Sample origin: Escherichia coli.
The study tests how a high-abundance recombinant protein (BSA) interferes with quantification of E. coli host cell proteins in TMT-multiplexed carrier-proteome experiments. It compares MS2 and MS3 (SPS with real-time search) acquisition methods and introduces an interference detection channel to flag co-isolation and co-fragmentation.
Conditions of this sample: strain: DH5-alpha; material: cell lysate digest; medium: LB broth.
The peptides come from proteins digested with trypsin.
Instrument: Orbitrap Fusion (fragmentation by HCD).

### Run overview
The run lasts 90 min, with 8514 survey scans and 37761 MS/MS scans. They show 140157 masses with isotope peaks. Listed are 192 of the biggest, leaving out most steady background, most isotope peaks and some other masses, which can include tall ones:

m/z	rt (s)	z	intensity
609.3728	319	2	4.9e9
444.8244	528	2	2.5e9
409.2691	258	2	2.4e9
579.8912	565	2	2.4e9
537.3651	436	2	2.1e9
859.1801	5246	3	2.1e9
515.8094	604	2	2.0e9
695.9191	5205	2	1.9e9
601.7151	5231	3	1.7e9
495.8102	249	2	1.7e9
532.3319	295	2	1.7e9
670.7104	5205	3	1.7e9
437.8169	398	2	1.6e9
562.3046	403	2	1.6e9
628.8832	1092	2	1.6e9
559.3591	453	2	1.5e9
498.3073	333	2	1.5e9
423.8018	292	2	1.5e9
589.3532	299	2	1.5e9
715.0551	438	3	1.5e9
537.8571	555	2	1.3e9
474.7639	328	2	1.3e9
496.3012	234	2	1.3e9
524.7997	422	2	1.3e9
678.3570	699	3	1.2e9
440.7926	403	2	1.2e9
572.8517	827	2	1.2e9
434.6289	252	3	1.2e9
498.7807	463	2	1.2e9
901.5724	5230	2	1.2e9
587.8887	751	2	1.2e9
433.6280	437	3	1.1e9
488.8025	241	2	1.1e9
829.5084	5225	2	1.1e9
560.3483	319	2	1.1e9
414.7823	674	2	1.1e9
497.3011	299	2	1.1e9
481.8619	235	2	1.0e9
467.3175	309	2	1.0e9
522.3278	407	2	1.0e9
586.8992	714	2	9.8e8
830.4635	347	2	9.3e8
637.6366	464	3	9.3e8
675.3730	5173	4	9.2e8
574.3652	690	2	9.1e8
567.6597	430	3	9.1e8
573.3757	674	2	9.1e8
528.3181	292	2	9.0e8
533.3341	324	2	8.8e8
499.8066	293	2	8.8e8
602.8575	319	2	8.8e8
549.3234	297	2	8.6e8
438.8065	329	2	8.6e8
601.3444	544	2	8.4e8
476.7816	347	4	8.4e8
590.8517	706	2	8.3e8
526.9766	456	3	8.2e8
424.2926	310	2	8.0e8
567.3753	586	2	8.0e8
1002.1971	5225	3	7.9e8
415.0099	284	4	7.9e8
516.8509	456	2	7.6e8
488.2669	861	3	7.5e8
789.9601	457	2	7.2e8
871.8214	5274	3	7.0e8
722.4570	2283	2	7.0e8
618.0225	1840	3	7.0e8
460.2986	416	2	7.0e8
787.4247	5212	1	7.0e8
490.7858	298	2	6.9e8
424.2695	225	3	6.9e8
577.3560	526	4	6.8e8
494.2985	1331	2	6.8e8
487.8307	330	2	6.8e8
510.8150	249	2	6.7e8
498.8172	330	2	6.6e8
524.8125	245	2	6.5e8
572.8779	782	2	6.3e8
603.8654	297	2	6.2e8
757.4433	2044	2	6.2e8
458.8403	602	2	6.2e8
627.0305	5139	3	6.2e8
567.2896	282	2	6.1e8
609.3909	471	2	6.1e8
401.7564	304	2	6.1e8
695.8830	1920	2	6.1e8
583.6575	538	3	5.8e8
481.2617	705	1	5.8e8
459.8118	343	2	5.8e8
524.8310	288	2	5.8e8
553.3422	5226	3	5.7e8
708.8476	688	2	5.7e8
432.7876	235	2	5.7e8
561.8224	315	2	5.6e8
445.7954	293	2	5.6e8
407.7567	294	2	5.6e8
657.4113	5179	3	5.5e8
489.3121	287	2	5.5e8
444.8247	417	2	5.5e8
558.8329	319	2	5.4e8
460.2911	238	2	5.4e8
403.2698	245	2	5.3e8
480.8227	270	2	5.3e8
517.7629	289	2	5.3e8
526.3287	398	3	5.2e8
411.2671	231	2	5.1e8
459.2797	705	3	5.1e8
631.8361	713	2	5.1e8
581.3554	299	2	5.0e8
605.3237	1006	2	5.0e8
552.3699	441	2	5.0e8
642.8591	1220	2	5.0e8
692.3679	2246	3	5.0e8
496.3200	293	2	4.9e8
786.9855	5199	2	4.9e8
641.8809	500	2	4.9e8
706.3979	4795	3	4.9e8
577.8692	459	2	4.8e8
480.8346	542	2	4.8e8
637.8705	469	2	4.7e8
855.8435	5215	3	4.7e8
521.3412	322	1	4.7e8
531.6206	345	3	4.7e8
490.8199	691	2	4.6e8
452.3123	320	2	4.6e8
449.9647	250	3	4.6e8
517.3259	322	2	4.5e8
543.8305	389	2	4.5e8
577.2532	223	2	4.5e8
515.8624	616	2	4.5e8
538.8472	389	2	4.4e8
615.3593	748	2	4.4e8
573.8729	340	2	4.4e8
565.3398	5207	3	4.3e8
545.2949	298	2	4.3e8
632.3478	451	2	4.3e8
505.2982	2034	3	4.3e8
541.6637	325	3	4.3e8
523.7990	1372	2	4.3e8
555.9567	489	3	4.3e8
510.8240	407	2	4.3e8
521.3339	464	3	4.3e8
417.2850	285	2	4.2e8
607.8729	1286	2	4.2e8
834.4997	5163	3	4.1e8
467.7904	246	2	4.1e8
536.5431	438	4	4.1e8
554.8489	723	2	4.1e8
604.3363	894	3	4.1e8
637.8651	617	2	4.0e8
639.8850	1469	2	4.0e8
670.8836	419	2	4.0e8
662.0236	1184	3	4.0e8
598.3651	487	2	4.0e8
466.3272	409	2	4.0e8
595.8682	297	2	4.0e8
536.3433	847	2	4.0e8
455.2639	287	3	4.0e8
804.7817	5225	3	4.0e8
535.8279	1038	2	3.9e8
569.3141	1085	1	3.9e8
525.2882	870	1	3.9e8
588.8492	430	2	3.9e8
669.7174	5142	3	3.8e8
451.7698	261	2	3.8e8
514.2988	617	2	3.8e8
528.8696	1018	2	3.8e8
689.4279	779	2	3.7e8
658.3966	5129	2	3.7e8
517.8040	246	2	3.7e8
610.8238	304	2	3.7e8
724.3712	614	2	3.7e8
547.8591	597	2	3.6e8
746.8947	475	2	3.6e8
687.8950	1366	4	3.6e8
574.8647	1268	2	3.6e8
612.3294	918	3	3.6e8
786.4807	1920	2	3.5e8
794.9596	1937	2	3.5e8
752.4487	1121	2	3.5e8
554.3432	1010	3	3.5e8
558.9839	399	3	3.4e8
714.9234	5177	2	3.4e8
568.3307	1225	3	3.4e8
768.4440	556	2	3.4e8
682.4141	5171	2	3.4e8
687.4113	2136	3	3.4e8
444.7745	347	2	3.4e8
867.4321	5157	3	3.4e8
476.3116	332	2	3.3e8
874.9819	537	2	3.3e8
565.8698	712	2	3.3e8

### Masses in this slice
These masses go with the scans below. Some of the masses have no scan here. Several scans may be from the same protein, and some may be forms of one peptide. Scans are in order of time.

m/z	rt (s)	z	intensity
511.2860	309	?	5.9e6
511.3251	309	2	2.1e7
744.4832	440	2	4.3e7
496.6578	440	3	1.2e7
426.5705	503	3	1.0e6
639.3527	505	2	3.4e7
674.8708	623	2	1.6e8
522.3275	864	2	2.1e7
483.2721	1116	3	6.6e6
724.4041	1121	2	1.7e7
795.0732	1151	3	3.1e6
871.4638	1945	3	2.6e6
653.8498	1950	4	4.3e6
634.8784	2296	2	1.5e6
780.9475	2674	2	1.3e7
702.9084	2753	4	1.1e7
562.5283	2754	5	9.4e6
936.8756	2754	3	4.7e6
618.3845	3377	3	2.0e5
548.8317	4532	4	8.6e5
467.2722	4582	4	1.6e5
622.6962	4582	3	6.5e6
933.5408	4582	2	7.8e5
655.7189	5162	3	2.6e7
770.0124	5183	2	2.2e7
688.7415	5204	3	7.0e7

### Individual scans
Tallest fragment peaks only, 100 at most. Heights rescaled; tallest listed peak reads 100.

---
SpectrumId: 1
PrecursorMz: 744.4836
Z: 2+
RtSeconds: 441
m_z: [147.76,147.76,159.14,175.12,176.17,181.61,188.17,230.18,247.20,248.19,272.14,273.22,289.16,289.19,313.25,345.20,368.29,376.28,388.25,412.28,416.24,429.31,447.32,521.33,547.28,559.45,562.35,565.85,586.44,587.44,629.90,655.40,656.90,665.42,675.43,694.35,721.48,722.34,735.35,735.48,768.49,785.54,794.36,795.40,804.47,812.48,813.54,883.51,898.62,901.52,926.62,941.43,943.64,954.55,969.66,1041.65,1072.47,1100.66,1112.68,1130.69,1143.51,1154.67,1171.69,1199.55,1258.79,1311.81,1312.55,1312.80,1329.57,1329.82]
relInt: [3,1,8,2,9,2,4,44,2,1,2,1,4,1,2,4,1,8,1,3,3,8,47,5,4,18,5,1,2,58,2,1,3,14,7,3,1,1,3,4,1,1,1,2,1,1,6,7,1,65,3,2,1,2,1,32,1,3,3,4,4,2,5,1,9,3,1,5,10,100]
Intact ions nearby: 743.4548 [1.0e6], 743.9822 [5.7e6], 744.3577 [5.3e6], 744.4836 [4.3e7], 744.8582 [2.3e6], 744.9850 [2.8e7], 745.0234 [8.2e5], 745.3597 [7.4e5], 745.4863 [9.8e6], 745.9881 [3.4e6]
Peptide: (+229.16)-K(+229.16)PELDAK(+229.16) (confident, 99%)
Protein: Small ribosomal subunit protein uS3 (rpsC, P0A7V5)
Marked peaks: y6+ (901.52), b1+ (587.44), y2+ (447.32), b5+ (1041.65), a1+ (559.45), y1+ (376.28), y2-H2O+ (429.31), y6-H2O+ (883.51), y4+ (675.43), b3+ (813.54), b5++ (521.33), y3+ (562.35), prec-H2O++ (735.48), b6+ (1112.68), b4+ (926.62), y5+ (804.47), a3+ (785.54), a4+ (898.62)

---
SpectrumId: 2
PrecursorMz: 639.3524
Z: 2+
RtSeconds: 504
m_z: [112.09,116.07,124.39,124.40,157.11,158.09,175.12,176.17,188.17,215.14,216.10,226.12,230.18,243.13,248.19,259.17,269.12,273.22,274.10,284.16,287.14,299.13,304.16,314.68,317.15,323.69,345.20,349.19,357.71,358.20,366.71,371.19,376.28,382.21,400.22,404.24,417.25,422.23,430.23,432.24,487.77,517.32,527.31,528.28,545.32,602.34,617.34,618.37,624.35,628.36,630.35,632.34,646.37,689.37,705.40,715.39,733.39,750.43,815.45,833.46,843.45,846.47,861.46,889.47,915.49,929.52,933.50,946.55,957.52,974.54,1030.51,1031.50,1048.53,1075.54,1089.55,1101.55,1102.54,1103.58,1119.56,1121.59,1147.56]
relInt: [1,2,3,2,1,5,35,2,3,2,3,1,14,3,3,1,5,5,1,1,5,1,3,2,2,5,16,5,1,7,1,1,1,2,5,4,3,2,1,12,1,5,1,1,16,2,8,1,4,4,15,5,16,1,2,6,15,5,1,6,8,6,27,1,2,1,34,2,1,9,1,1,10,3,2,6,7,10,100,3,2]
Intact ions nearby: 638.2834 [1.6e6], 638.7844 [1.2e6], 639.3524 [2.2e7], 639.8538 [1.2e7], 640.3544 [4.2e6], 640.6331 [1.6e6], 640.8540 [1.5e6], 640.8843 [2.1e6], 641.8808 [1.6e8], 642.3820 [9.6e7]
Peptide: (+229.16)-DSITSQLER (confident, 99%)
Protein: Small ribosomal subunit protein uS3 (rpsC, P0A7V5)
Marked peaks: y1+ (175.12), y8+ (933.50), b6+ (861.46), b1+ (345.20), b3+ (545.32), b4+ (646.37), prec-H2O++ (630.35), b5+ (733.39), b2+ (432.24), b8+ (1103.58), b7+ (974.54), b6-H2O+ (843.45), a6+ (833.46), b5-H2O+ (715.39), y7+ (846.47), y2-NH3+ (287.14), a3+ (517.32), y3-NH3+ (400.22), y5+ (632.34), y1-NH3+ (158.09), b4-H2O+ (628.36), a2+ (404.24), internal-SQ (216.10), y2+ (304.16), internal-LE (243.13), y3+ (417.25), internal-IT (215.14), y8-H2O+ (915.49), a5+ (705.40), internal-TSQ (317.15), a7+ (946.55), y4-NH3+ (528.28), immonium R-NH3 (112.09), internal-ITSQ (430.23), b3-H2O+ (527.31), b7-NH3+ (957.52), internal-TSQ-H2O (299.13), y1-H2O+ (157.11), internal-QLE (371.19)

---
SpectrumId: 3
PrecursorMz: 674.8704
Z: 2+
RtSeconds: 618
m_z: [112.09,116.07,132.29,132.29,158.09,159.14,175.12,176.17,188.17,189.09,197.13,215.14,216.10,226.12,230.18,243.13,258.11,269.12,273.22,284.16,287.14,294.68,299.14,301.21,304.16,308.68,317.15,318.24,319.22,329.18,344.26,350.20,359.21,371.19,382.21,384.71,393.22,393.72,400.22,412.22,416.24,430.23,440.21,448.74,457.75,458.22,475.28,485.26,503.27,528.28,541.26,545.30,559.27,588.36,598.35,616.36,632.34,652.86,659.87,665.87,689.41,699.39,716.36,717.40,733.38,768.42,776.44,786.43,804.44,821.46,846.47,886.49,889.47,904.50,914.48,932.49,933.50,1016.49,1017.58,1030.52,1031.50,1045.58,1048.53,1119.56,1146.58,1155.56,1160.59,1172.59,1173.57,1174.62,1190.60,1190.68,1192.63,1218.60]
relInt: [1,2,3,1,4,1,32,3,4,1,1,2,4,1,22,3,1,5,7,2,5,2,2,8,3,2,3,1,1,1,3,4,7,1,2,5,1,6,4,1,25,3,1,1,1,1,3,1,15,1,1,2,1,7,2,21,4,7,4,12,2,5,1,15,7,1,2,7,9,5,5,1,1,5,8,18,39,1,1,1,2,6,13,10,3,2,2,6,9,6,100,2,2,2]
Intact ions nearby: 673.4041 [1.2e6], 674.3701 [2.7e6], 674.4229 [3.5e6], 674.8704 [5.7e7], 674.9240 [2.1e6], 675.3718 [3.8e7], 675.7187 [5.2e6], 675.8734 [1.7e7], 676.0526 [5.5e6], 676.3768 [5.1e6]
Against scan 2, the neutral mass is about 71.04 Da heavier. The peaks in common include scan 2's y1+, y2+, y5+, y7+ and y8+. Shifted by that mass: scan 2's b1+ to 416.24 (b2+ here), b2+ to 503.27 (b3+ here), b3+ to 616.36 (b4+ here), b4+ to 717.40 (b5+ here), b5+ to 804.44 (b6+ here).
Peptide: (+229.16)-ADSITSQLER (confident, 99%)
Protein: Small ribosomal subunit protein uS3 (rpsC, P0A7V5)
Marked peaks: y8+ (933.50), y1+ (175.12), b2+ (416.24), b4+ (616.36), b7+ (932.49), b3+ (503.27), b5+ (717.40), y9+ (1048.53), prec-H2O++ (665.87), b6+ (804.44), b7-H2O+ (914.48), b6-H2O+ (786.43), y6+ (733.38), b8+ (1045.58), b9+ (1174.62), b5-H2O+ (699.39), a7+ (904.50), y2-NH3+ (287.14), y7+ (846.47), y3-NH3+ (400.22), internal-SQ (216.10), y1-NH3+ (158.09), y5+ (632.34), internal-LE (243.13), y2+ (304.16), internal-ITSQ (430.23), a3+ (475.28), internal-TSQ (317.15), y4+ (545.30), internal-IT (215.14), a6+ (776.44), b4-H2O+ (598.35), a5+ (689.41), internal-TSQ-H2O (299.14), y9-NH3+ (1031.50), a8+ (1017.58), b3-H2O+ (485.26), y9-H2O+ (1030.52), y4-NH3+ (528.28), internal-SQL (329.18), immonium R-NH3 (112.09), internal-IT-H2O (197.13), y6-NH3+ (716.36), internal-QLE (371.19), internal-SQLE (458.22), internal-TS (189.09)

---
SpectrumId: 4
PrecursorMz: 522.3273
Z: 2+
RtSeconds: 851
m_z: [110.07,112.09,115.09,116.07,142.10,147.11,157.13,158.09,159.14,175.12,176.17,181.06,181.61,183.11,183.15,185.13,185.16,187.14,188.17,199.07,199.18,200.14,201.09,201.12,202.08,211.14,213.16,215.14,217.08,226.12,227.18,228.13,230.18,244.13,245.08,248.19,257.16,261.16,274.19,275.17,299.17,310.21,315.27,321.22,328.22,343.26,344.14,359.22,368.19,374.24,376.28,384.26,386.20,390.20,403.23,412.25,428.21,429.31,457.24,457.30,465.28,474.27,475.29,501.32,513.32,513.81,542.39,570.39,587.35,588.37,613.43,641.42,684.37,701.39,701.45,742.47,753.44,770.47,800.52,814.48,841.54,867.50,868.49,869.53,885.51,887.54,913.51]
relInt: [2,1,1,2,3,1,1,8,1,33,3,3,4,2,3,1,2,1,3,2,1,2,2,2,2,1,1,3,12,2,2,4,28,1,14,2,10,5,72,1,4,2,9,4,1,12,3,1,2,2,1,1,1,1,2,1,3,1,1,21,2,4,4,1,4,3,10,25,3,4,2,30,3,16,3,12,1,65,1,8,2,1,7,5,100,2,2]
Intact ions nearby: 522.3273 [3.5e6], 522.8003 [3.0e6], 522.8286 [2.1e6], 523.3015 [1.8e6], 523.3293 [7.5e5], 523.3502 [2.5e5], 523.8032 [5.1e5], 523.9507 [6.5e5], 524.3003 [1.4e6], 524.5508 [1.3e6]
Peptide: (+229.16)-INIAEVR (confident, 99%)
Protein: Small ribosomal subunit protein uS3 (rpsC, P0A7V5)
Marked peaks: y2+ (274.19), b5+ (770.47), y1+ (175.12), b4+ (641.42), b3+ (570.39), b2+ (457.30), y6+ (701.39), b1+ (343.26), a5+ (742.47), y2-NH3+ (257.16), a3+ (542.39), a1+ (315.27), y1-NH3+ (158.09), b6+ (869.53), internal-NIA (299.17), internal-NI (228.13), prec-H2O++ (513.32), y4+ (474.27), prec-NH3++ (513.81), y5+ (587.35), y6-NH3+ (684.37), internal-NIAE (428.21), a4+ (613.43), internal-NI-CO (200.14), internal-AE (201.09), a6+ (841.54), y3+ (403.23), a2+ (429.31), y3-NH3+ (386.20), immonium R-NH3 (112.09), internal-IA-CO (157.13), b5-NH3+ (753.44), internal-IA (185.13), y4-NH3+ (457.24)

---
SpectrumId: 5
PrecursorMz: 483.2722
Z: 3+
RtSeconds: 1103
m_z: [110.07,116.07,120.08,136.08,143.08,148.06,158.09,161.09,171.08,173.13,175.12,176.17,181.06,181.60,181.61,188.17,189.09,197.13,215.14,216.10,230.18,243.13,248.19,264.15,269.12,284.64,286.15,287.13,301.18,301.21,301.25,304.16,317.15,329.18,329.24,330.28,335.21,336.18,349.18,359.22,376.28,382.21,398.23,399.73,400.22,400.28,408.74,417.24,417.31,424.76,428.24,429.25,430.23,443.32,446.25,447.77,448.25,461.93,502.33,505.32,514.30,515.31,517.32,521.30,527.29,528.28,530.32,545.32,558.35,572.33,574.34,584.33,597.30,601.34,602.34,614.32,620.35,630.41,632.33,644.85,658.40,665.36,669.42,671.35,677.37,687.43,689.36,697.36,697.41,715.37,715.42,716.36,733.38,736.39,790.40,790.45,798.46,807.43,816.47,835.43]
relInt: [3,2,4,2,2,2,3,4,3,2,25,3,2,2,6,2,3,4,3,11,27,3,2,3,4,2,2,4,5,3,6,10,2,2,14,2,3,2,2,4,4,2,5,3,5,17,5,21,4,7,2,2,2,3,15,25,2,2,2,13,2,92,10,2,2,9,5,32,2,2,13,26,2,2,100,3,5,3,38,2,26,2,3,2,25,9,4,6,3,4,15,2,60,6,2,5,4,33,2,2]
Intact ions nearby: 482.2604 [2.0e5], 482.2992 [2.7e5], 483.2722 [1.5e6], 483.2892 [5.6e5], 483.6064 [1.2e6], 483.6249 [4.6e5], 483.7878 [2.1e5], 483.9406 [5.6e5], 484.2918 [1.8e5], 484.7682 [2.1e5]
Against scan 3, this peptide measures about 99.07 Da heavier. Recurring here: that scan's y1+, y2+, y5+ and y6+. Moved by the same mass: scan 3's b2+ to 515.31 (b3+ here), b3+ to 602.34 (b4+ here), b4+ to 715.42 (b5+ here), b5+ to 816.47 (b6+ here).
Peptide: (+229.16)-VADSITSQLER (confident, 99%)
Protein: Small ribosomal subunit protein uS3 (rpsC, P0A7V5)
Marked peaks: b4+ (602.34), b3+ (515.31), y6+ (733.38), y5+ (632.33), b4-H2O+ (584.33), y1+ (175.12), y3+ (417.24), b2+ (400.28), b5+ (715.42), b1+ (329.24), a4+ (574.34), internal-SQ (216.10), y2+ (304.16), a5+ (687.43), y4-NH3+ (528.28), a1+ (301.25), y3-NH3+ (400.22), internal-TS-CO (161.09), internal-IT-H2O (197.13), y6-H2O+ (715.37), y2-NH3+ (287.13), b6-H2O+ (798.46), internal-LE (243.13), b5-H2O+ (697.41), y1-NH3+ (158.09), internal-IT (215.14), y4-H2O++ (264.15), y5-H2O+ (614.32), internal-TS-H2O (171.08), internal-TS (189.09), internal-TSQ (317.15), internal-SQL (329.18), b6+ (816.47), y6-NH3+ (716.36), y4-H2O+ (527.29), y2-H2O+ (286.15), internal-ITSQ (430.23)

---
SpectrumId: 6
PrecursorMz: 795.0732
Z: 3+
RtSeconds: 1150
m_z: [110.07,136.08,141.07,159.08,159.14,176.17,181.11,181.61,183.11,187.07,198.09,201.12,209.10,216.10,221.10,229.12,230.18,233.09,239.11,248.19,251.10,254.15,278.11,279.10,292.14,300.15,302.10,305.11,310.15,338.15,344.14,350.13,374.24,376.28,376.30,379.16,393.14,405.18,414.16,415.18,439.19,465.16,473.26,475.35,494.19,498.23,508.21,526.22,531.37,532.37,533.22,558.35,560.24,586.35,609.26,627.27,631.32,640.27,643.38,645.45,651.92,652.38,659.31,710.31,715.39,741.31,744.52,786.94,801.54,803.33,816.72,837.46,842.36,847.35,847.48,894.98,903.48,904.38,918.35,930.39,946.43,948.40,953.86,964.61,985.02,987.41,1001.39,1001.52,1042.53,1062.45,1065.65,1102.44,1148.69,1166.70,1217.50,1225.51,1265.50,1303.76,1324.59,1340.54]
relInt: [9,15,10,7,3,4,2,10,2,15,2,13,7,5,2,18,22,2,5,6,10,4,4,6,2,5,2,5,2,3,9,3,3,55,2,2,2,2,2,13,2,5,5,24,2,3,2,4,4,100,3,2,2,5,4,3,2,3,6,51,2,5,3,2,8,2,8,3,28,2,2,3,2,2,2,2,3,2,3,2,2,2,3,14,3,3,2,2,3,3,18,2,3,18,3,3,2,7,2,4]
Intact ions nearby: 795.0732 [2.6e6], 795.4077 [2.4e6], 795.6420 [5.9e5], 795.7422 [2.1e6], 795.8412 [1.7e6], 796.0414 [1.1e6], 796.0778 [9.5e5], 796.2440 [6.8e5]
Peptide: ADIDYNTSEAHTTYGVIGVK(+229.16) (confident, 99%)
Protein: Small ribosomal subunit protein uS3 (rpsC, P0A7V5)
Marked peaks: y3+ (532.37), y1+ (376.28), y4+ (645.45), y6+ (801.54), y2+ (475.35), internal-DI (229.12), y9+ (1166.70), y8+ (1065.65), b2+ (187.07), immonium Y (136.08), y7+ (964.61), internal-DI-CO (201.12), b4+ (415.18), internal-DY-CO (251.10), internal-DID (344.14), immonium H (110.07), y5+ (744.52), internal-AH (209.10), y10+ (1303.76), a2+ (159.08), y10-H2O++ (643.38), internal-DY (279.10), b3+ (300.15), internal-NT (216.10), y10++ (652.38), internal-HT (239.11), internal-YN (278.11), b11++ (609.26), y15++ (903.48), y16++ (985.02), y9-H2O+ (1148.69), y14-H2O++ (837.46), y17++ (1042.53), y13-H2O++ (786.94), b10-H2O+ (1062.45), b11+ (1217.50), internal-EAH (338.15), b13++ (710.31), b18-NH3++ (946.43), internal-HT-H2O (221.10), internal-DYNT (494.19), y15-NH3++ (894.98), b5-H2O+ (560.24), internal-AHT (310.15), internal-EAHT (439.19), internal-DYN (393.14), internal-AH-CO (181.11), internal-AHT-H2O (292.14), internal-YNT (379.16), internal-NT-H2O (198.09)

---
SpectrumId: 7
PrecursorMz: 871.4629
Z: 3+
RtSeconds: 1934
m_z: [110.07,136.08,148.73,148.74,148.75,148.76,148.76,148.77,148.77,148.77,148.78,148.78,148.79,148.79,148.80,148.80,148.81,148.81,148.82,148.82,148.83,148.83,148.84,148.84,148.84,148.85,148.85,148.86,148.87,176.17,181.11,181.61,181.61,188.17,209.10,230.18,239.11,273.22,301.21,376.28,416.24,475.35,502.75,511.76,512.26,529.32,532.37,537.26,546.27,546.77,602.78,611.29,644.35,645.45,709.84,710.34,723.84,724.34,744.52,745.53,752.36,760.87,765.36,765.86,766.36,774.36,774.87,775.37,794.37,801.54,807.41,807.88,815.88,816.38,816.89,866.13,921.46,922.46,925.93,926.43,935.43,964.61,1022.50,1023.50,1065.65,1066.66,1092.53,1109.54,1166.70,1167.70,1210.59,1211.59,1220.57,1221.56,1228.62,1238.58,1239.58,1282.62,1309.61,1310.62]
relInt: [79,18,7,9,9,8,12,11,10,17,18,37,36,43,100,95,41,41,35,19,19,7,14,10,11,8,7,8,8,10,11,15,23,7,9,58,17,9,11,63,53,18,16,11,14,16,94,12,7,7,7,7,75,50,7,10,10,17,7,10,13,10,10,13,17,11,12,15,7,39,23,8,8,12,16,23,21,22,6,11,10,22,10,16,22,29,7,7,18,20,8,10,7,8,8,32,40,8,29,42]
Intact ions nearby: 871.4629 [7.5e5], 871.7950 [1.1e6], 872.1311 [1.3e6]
Compared with scan 6, the neutral mass is about 229.17 Da heavier. Recurring here: scan 6's y2+, y3+, y4+, y5+, y6+, y7+, y8+ and y9+. Shifted by that mass, divided by the ion's charge: scan 6's b2+ to 416.24, b3+ to 529.32, b4+ to 644.35, b11++ to 723.84.
Peptide: (+229.16)-ADIDYNTSEAHTTYGVIGVK(+229.16) (confident, 99%)
Protein: Small ribosomal subunit protein uS3 (rpsC, P0A7V5)
Marked peaks: y3+ (532.37), immonium H (110.07), b4+ (644.35), y1+ (376.28), b2+ (416.24), y4+ (645.45), b10+ 13C (1310.62), b9+ 13C (1239.58), y6+ (801.54), b9+ (1238.58), b10+ (1309.61), y8+ 13C (1066.66), b5+ (807.41), y8+ (1065.65), b6+ 13C (922.46), y7+ (964.61), b6+ (921.46), y9+ 13C (1167.70), y9+ (1166.70), y2+ (475.35), immonium Y (136.08), b12-NH3++ 13C (766.36), b11++ 13C (724.34), b3+ (529.32), b13-NH3++ 13C (816.89), b12++ 13C2 (775.37), b12-NH3++ (765.86), b12++ 13C (774.87), b13-NH3++ (816.38), b15-NH3++ (926.43), b1+ (301.21), b12++ (774.36), b12-H2O++ (765.36), b11++ (723.84), a9+ 13C (1211.59), b7+ (1022.50), a1+ (273.22), a9+ (1210.59), b13-H2O++ (815.88), b9-NH3+ (1221.56), y5+ (744.52), b8+ (1109.54), b9-H2O+ (1220.57), b15-H2O++ (925.93)

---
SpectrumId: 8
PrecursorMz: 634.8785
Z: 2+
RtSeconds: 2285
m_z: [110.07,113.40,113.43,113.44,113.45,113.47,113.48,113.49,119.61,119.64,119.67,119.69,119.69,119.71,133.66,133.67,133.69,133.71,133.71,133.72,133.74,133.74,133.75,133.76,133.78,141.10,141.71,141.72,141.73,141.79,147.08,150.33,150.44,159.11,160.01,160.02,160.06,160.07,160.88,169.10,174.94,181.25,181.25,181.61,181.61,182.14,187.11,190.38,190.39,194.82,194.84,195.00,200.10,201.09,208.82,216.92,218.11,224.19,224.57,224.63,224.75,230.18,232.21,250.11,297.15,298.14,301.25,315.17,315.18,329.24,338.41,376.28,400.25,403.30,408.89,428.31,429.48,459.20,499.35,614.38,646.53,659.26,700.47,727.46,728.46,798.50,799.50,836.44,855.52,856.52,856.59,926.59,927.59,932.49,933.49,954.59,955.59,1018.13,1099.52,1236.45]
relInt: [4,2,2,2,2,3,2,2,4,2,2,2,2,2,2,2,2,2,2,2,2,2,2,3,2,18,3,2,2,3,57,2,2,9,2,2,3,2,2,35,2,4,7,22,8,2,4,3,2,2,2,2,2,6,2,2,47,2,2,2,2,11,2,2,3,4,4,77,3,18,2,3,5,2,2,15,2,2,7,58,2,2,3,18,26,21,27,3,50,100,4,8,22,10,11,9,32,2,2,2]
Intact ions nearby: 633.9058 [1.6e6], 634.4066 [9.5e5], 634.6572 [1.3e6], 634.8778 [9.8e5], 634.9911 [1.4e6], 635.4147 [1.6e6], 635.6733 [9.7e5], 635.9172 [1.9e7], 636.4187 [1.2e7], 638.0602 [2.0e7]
Peptide: (+229.16)-VVADIAGVPAQ (confident, 99%)
Protein: Small ribosomal subunit protein uS3 (rpsC, P0A7V5)
Marked peaks: y3+ (315.17), b4+ (614.38), y1+ (147.08), b7+ (855.52), y2+ (218.11), internal-PA (169.10), b6+ (798.50), internal-PA-CO (141.10), b1+ (329.24), b5+ (727.46), b2+ (428.31), b8+ (954.59), a8+ (926.59), b3+ (499.35), y2-NH3+ (201.09), a1+ (301.25), y3-NH3+ (298.14), y3-H2O+ (297.15)

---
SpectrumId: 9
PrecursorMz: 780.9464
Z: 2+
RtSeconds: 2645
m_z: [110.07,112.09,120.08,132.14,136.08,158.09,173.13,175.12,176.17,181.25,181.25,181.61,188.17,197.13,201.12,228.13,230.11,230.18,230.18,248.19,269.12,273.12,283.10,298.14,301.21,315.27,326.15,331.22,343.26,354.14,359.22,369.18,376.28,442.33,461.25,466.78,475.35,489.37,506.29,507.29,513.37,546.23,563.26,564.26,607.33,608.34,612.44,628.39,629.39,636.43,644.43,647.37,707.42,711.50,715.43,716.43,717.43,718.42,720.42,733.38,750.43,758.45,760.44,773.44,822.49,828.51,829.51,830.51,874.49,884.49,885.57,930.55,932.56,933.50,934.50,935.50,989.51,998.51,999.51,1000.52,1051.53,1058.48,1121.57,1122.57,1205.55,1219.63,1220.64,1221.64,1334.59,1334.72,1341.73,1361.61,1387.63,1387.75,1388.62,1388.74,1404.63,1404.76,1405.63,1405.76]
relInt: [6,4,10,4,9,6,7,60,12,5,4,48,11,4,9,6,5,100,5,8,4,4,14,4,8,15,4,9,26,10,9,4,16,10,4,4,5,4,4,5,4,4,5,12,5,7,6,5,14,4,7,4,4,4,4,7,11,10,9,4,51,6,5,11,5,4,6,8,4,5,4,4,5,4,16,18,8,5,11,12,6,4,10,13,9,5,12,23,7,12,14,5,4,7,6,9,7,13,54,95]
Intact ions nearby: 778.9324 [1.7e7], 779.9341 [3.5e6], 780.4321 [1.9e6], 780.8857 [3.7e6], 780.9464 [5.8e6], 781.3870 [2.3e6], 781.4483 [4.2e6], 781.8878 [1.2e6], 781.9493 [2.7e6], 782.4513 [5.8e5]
Relative to scan 5, the neutral mass is about 113.08 Da heavier. Shared peaks include that scan's y1+ and y6+. Moved by the same mass: that scan's b1+ to 442.33 (b2+ here), b2+ to 513.37 (b3+ here), b3+ to 628.39 (b4+ here), b4+ to 715.43 (b5+ here), b5+ to 828.51 (b6+ here).
Peptide: (+229.16)-LVADSITSQLER (fairly confident, 90%)
Protein: Small ribosomal subunit protein uS3 (rpsC, P0A7V5)
Marked peaks: y1+ (175.12), b1+ (343.26), a1+ (315.27), b2+ (442.33), y1-NH3+ (158.09), b4+ (628.39), y8+ (933.50), b6+ (828.51), b3+ (513.37), y6+ (733.38), b5+ (715.43), immonium R-NH3 (112.09)

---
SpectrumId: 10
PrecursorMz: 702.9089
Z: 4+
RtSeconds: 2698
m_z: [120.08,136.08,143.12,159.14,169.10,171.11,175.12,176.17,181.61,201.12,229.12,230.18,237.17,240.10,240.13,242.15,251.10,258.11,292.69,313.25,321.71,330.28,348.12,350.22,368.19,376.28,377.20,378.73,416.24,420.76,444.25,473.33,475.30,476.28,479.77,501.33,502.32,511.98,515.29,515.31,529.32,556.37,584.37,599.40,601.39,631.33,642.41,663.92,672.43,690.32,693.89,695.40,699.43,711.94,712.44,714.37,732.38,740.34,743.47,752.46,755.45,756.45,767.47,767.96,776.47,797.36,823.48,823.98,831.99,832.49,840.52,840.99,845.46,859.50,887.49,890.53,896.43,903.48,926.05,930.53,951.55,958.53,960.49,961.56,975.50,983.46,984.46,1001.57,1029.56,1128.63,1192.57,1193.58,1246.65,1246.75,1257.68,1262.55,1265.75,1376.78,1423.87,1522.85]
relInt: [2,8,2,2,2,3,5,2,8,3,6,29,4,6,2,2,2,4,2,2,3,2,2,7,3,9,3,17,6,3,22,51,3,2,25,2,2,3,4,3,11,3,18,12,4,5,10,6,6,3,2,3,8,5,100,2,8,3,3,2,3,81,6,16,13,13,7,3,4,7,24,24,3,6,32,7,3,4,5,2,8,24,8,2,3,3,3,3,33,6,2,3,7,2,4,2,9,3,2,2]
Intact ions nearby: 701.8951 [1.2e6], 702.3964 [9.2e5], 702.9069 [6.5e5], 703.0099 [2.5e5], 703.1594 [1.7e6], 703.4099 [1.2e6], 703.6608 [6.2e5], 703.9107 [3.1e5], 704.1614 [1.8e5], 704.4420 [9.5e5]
Peptide: (+229.16)-GEILGGMAAVEQPEK(+229.16)PAAQPK(+229.16) (confident, 99%)
Protein: Small ribosomal subunit protein uS3 (rpsC, P0A7V5)
Marked peaks: y9++ (712.44), b6+ (756.45), y2+ (473.33), b9+ (1029.56), b7+ (887.49), b8+ (958.53), y11++ (840.99), y6+ (840.52), y3-NH3+ (584.37), y10-NH3++ (767.96), y10++ (776.47), y7++ (599.40), b3+ (529.32), b4+ (642.41), y1+ (376.28), b5+ (699.43), y12++ (890.53), y11-NH3++ (832.49), y6-NH3+ (823.48), internal-EQ-H2O (240.10), b2+ (416.24), y10-H2O++ (767.47), y4+ (672.43), a7+ (859.50), internal-VE (229.12), b10+ (1128.63), y8++ (663.92), y13++ (926.05), internal-EQ (258.11), y2++ (237.17), b11+ (1257.68), y3+ (601.39), y11-H2O++ (831.99), internal-LG (171.11), y9+++ (475.30), internal-VE-CO (201.12), y6++ (420.76), internal-PAAQ (368.19), y5+ (743.47), a9+ (1001.57), internal-LG-CO (143.12), internal-PEK(+229.16)PA (752.46), internal-PA (169.10), internal-PAA (240.13), y3-NH3++ (292.69), internal-AAV (242.15), y14++ (961.56), y9+ (1423.87), a3+ (501.33), a8+ (930.53)

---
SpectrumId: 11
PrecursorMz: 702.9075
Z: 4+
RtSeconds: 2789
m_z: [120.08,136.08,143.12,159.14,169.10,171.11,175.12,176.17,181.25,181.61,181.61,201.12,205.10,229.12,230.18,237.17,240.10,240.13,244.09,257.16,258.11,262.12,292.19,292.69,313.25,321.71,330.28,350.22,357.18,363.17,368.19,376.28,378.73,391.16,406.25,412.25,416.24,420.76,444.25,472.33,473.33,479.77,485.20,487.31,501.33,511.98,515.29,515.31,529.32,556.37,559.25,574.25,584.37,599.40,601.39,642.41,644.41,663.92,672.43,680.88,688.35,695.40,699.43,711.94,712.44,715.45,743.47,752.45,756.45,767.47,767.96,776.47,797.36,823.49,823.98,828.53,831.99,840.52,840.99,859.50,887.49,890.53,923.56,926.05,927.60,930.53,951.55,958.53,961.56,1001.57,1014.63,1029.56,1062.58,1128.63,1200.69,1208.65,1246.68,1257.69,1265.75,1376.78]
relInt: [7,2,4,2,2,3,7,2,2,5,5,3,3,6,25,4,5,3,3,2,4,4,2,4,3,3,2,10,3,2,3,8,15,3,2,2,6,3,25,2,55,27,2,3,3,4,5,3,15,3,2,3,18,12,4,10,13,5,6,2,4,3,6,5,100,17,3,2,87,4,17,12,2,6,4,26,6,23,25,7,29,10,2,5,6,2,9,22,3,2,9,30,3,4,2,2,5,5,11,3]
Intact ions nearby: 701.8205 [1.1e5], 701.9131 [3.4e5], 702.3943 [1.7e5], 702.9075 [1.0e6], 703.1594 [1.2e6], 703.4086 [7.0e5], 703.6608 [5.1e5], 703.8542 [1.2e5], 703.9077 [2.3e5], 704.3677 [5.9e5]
Same precursor as scan 10, but 2 min later. Shared peaks include scan 10's y7++, y8++, y9++, y10++, y11++, y12++, y13++ and y14++.
Peptide: (+229.16)-GEILGGMAAVEQPEK(+229.16)PAAQPK(+229.16) (confident, 99%)
Protein: Small ribosomal subunit protein uS3 (rpsC, P0A7V5)
Marked peaks: y9++ (712.44), b6+ (756.45), y2+ (473.33), b9+ (1029.56), b7+ (887.49), y11++ (840.99), y6+ (840.52), b8+ (958.53), y3-NH3+ (584.37), y10-NH3++ (767.96), b3+ (529.32), y7++ (599.40), y10++ (776.47), b4+ (642.41), y12++ (890.53), y1+ (376.28), a7+ (859.50), internal-VE (229.12), b5+ (699.43), b2+ (416.24), y4+ (672.43), y11-H2O++ (831.99), y6-NH3+ (823.49), internal-EQ-H2O (240.10), y13++ (926.05), b11+ (1257.69), y8++ (663.92), y10-H2O++ (767.47), b10+ (1128.63), y3-NH3++ (292.69), internal-EQ (258.11), y2++ (237.17), y3+ (601.39), internal-LG-CO (143.12), internal-EK(+229.16) (487.31), internal-PAAQ (368.19), y6++ (420.76), y14++ (961.56), internal-VE-CO (201.12), internal-PAA (240.13), internal-VEQ (357.18), internal-LG (171.11), y5+ (743.47), a3+ (501.33), internal-PEK(+229.16)PA (752.45), a9+ (1001.57), b20-NH3++ (1208.65), a8+ (930.53), y6-NH3++ (412.25), internal-PA (169.10)

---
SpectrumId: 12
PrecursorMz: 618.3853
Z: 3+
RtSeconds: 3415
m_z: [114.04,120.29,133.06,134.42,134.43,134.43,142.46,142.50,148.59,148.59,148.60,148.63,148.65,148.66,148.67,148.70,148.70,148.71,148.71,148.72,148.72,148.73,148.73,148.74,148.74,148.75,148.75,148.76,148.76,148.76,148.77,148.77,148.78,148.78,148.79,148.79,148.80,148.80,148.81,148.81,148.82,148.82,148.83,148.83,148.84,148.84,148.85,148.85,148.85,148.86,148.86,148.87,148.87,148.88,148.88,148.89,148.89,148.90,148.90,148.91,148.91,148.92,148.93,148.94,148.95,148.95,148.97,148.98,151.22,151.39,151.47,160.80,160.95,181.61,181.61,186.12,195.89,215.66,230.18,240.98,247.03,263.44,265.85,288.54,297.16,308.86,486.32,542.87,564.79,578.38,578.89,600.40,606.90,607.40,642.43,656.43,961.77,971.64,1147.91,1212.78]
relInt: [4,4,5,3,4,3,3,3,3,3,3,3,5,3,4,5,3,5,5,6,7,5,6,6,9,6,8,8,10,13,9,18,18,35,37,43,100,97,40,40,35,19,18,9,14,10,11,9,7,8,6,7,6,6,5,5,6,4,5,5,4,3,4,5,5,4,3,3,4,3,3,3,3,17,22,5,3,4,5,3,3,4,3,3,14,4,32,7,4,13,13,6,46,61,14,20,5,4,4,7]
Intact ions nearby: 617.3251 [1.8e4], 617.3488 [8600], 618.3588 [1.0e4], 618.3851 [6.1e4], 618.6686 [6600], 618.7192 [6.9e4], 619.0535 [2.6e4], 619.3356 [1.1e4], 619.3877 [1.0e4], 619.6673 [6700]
Peptide: not identified

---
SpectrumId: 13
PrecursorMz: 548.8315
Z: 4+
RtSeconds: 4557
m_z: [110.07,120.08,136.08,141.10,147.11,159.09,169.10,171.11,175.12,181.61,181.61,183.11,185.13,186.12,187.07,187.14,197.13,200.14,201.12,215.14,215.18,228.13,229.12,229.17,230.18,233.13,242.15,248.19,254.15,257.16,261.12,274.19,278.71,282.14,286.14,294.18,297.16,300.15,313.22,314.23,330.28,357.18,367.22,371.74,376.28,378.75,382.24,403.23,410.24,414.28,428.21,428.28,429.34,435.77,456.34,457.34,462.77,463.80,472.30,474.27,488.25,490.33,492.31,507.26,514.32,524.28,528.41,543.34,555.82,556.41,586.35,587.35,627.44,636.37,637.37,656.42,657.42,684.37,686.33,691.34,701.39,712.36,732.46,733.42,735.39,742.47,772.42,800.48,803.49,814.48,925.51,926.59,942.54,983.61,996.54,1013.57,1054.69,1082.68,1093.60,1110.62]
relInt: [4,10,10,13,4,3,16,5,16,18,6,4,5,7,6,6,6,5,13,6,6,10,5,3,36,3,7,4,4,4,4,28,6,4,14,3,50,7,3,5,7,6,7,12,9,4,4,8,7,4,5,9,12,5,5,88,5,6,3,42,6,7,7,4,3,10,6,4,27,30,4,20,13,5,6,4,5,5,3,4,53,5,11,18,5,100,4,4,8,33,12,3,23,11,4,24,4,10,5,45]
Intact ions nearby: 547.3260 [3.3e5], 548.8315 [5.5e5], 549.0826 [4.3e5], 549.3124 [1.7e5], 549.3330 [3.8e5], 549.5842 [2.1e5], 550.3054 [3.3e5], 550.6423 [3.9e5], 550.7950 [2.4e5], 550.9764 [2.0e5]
Compared with scan 4, the neutral mass is about 1148.66 Da heavier. Shared peaks include scan 4's y1+, y2+, y3+, y4+, y5+ and y6+.
Peptide: K(+229.16)VVADIAGVPAQINIAEVR (confident, 99%)
Protein: Small ribosomal subunit protein uS3 (rpsC, P0A7V5)
Marked peaks: b5+ (742.47), b2+ (457.34), y6+ (701.39), internal-PAQ (297.16), y10+ (1110.62), y4+ (474.27), y7+ (814.48), b3+ (556.41), y2+ (274.19), y10++ (555.82), y9+ (1013.57), y8+ (942.54), y5+ (587.35), internal-PA (169.10), y1+ (175.12), internal-VAD (286.14), internal-DI-CO (201.12), b4+ (627.44), internal-PA-CO (141.10), b5++ (371.74), a2+ (429.34), y8-NH3+ (925.51), b8+ (983.61), b9+ (1082.68), internal-IN (228.13), internal-PAQIN (524.28), b6++ (428.28), y3+ (403.23), b14++ (803.49), internal-PAQI (410.24), b8++ (492.31), a1+ (330.28), internal-ADI (300.15), internal-QI (242.15), a3+ (528.41), b3++ (278.71), internal-PAQINI (637.37), internal-VP (197.13), internal-AD (187.07), internal-DIAG (357.18), b7++ (463.80), internal-IN-CO (200.14), b4++ (314.23), internal-DI (229.12), internal-VA (171.11), y8-H2O++ (462.77), internal-IA (185.13), internal-NIAE (428.21), y6-NH3+ (684.37), y10-NH3+ (1093.60), a9+ (1054.69), y2-NH3+ (257.16), y9-NH3+ (996.54), internal-GVP (254.15), b7+ (926.59), y5++ (294.18), b2++ (229.17)

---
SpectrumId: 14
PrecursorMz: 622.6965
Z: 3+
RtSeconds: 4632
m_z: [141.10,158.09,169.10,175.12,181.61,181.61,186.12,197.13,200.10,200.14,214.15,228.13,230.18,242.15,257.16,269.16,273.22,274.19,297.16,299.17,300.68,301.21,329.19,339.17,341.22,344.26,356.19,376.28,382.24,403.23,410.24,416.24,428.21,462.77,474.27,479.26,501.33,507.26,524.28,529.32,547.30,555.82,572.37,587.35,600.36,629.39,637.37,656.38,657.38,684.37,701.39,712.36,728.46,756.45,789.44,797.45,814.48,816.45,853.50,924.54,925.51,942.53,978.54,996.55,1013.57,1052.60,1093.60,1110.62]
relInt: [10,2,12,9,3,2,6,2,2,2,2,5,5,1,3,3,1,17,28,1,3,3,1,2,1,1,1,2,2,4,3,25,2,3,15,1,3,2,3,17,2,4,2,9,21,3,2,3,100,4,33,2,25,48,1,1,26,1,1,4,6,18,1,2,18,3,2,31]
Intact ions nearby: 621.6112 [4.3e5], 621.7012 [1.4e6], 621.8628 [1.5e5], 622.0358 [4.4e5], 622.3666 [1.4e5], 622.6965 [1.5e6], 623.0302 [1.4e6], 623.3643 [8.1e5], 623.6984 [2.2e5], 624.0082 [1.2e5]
Against scan 13, this peptide measures about 326.23 Da lighter. Shared peaks include that scan's y4+, y5+, y6+, y7+, y8+, y9+, y10+ and y10++. Moved by the same mass: scan 13's b7+ to 600.36 (b4+ here), b8+ to 657.38 (b5+ here), b9+ to 756.45 (b6+ here).
Peptide: (+229.16)-ADIAGVPAQINIAEVR (confident, 99%)
Protein: Small ribosomal subunit protein uS3 (rpsC, P0A7V5)
Marked peaks: b5+ (657.38), b6+ (756.45), y6+ (701.39), y10+ (1110.62), internal-PAQ (297.16), y7+ (814.48), b4+ (600.36), y8+ (942.53), y9+ (1013.57), y2+ (274.19), y4+ (474.27), internal-PA (169.10), internal-PA-CO (141.10), y5+ (587.35), y1+ (175.12), y8-NH3+ (925.51), internal-IN (228.13), y10++ (555.82), b8+ (924.54), y3+ (403.23), y6-NH3+ (684.37), y8-H2O++ (462.77), internal-PAQI (410.24), internal-PAQIN (524.28), y2-NH3+ (257.16), b9+ (1052.60), y9-NH3+ (996.55), internal-VP (197.13), y10-NH3++ (547.30), internal-IN-CO (200.14), internal-QI-CO (214.15), internal-AQ (200.10), y10-NH3+ (1093.60), internal-NIAE (428.21), internal-PAQINI (637.37), y1-NH3+ (158.09), internal-QI (242.15), internal-QIN (356.19), internal-NIA (299.17), internal-INI (341.22), b7+ (853.50), y7-NH3+ (797.45)

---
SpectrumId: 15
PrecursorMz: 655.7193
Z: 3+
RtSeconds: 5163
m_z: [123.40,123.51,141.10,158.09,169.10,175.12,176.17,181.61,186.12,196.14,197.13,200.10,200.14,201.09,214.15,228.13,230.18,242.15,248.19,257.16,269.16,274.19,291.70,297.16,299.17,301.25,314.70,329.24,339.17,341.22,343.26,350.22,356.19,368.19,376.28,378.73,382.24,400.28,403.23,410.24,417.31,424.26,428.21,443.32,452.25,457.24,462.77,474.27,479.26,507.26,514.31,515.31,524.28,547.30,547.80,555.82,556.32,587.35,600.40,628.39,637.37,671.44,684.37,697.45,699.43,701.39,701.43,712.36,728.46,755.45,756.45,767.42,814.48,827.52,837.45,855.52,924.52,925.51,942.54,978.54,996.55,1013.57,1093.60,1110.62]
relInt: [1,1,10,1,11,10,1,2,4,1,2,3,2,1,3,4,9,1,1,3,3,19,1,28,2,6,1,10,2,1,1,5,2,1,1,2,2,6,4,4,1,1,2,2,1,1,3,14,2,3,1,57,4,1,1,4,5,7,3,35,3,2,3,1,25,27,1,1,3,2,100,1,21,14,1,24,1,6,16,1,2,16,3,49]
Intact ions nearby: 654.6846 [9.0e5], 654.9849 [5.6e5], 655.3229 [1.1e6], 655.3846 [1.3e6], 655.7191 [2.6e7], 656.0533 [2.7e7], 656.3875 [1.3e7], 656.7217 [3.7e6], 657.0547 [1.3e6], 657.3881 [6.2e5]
Against scan 14, the neutral mass is about 99.07 Da heavier. Shared peaks include scan 14's y4+, y5+, y6+, y7+, y8+, y9+, y10+ and y10++. Shifted by that mass: scan 14's b4+ to 699.43 (b5+ here), b5+ to 756.45 (b6+ here), b6+ to 855.52 (b7+ here).
Peptide: (+229.16)-VADIAGVPAQINIAEVR (confident, 99%)
Protein: Small ribosomal subunit protein uS3 (rpsC, P0A7V5)
Marked peaks: b6+ (756.45), y10+ (1110.62), b4+ (628.39), internal-PAQ (297.16), y6+ (701.39), b5+ (699.43), b7+ (855.52), y7+ (814.48), y2+ (274.19), y8+ (942.54), y9+ (1013.57), y4+ (474.27), a7+ (827.52), internal-PA (169.10), internal-PA-CO (141.10), y1+ (175.12), y5+ (587.35), y8-NH3+ (925.51), y10++ 13C (556.32), y10++ (555.82), internal-IN (228.13), internal-PAQI (410.24), y3+ (403.23), internal-PAQIN (524.28), y6-NH3+ (684.37), internal-AQ (200.10), y8-H2O++ (462.77), internal-QI-CO (214.15), y10-NH3+ (1093.60), y2-NH3+ (257.16), internal-PAQINI (637.37), internal-IN-CO (200.14), internal-VP (197.13), internal-NIAE (428.21), internal-NIA (299.17), y9-NH3+ (996.55), internal-QIN (356.19), y1-NH3+ (158.09), internal-QI (242.15), y4-NH3+ (457.24), y10-NH3++ 13C (547.80), y8-H2O+ (924.52), y10-NH3++ (547.30), internal-AE (201.09), internal-INI (341.22)

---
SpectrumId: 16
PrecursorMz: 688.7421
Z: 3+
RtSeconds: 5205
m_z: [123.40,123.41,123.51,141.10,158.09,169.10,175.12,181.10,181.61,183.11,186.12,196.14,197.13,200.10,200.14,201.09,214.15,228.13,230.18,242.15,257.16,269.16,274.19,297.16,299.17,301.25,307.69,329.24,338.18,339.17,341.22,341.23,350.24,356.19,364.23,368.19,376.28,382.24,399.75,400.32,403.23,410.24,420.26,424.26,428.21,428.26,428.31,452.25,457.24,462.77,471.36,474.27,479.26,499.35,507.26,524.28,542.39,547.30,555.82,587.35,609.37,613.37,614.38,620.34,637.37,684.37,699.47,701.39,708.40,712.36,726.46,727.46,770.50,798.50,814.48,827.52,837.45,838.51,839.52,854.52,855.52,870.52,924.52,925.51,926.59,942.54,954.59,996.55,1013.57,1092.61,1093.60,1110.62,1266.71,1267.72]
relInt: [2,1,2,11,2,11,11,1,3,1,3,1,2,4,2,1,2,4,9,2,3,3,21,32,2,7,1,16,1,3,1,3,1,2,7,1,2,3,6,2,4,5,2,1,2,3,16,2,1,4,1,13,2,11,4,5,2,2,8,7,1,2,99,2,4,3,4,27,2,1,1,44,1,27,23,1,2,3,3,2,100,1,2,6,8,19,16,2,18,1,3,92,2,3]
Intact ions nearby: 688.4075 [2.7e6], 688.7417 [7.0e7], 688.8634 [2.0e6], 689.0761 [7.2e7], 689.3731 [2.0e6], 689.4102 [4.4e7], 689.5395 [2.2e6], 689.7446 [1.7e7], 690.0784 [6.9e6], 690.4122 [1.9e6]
Against scan 15, the neutral mass is about 99.07 Da heavier. Recurring here: scan 15's y4+, y5+, y6+, y7+, y8+, y9+, y10+ and y10++. Shifted by that mass: that scan's b4+ to 727.46 (b5+ here), b5+ to 798.50 (b6+ here), b6+ to 855.52 (b7+ here), b7+ to 954.59 (b8+ here).
Peptide: (+229.16)-VVADIAGVPAQINIAEVR (confident, 99%)
Protein: Small ribosomal subunit protein uS3 (rpsC, P0A7V5)
Marked peaks: b7+ (855.52), b4+ (614.38), y10+ (1110.62), b5+ (727.46), internal-PAQ (297.16), y6+ (701.39), b6+ (798.50), y7+ (814.48), y2+ (274.19), y8+ (942.54), y9+ (1013.57), b8+ (954.59), y4+ (474.27), internal-PA (169.10), internal-PA-CO (141.10), y1+ (175.12), a8+ (926.59), y10++ (555.82), y5+ (587.35), y8-NH3+ (925.51), internal-PAQIN (524.28), internal-PAQI (410.24), y3+ (403.23), internal-IN (228.13), internal-PAQINI (637.37), y8-H2O++ (462.77), internal-AQ (200.10), y10-NH3+ (1093.60), y6-NH3+ (684.37), y2-NH3+ (257.16), y12+ 13C (1267.72), internal-QI-CO (214.15), internal-NIAE (428.21), y12+ (1266.71), internal-VP (197.13), internal-IN-CO (200.14), internal-QIN (356.19), y10-NH3++ (547.30), internal-QI (242.15), y1-NH3+ (158.09), y9-NH3+ (996.55), internal-NIA (299.17), y8-H2O+ (924.52), y4-NH3+ (457.24), internal-INI (341.22), y10-H2O+ (1092.61), internal-AE (201.09)

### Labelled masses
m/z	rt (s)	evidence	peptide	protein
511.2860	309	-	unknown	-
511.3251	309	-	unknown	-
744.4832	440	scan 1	(+229.16)-K(+229.16)PELDAK(+229.16)	rpsC
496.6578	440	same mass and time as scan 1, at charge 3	(+229.16)-K(+229.16)PELDAK(+229.16)	rpsC
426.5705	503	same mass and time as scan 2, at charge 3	(+229.16)-DSITSQLER	rpsC
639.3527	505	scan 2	(+229.16)-DSITSQLER	rpsC
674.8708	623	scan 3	(+229.16)-ADSITSQLER	rpsC
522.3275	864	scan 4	(+229.16)-INIAEVR	rpsC
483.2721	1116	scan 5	(+229.16)-VADSITSQLER	rpsC
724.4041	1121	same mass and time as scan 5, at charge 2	(+229.16)-VADSITSQLER	rpsC
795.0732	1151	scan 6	ADIDYNTSEAHTTYGVIGVK(+229.16)	rpsC
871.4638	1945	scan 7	(+229.16)-ADIDYNTSEAHTTYGVIGVK(+229.16)	rpsC
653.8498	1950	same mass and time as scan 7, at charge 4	(+229.16)-ADIDYNTSEAHTTYGVIGVK(+229.16)	rpsC
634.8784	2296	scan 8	(+229.16)-VVADIAGVPAQ	rpsC
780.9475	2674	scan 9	(+229.16)-LVADSITSQLER	rpsC
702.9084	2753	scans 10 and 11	(+229.16)-GEILGGMAAVEQPEK(+229.16)PAAQPK(+229.16)	rpsC
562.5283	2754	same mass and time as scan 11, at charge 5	(+229.16)-GEILGGMAAVEQPEK(+229.16)PAAQPK(+229.16)	rpsC
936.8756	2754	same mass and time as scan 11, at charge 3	(+229.16)-GEILGGMAAVEQPEK(+229.16)PAAQPK(+229.16)	rpsC
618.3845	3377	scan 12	unknown	-
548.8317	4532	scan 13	K(+229.16)VVADIAGVPAQINIAEVR	rpsC
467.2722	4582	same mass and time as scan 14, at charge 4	(+229.16)-ADIAGVPAQINIAEVR	rpsC
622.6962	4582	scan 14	(+229.16)-ADIAGVPAQINIAEVR	rpsC
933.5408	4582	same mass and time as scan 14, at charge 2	(+229.16)-ADIAGVPAQINIAEVR	rpsC
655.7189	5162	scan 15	(+229.16)-VADIAGVPAQINIAEVR	rpsC
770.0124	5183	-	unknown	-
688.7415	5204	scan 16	(+229.16)-VVADIAGVPAQINIAEVR	rpsC

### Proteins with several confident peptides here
- Scans 1, 2, 3, 4, 5, 6, 7, 8, 9, 10, 11, 13, 14, 15 and 16: 13 peptides of Small ribosomal subunit protein uS3 (rpsC, P0A7V5). These scans cover residues 89-126, 180-199 and 205-225 of its 233 residues.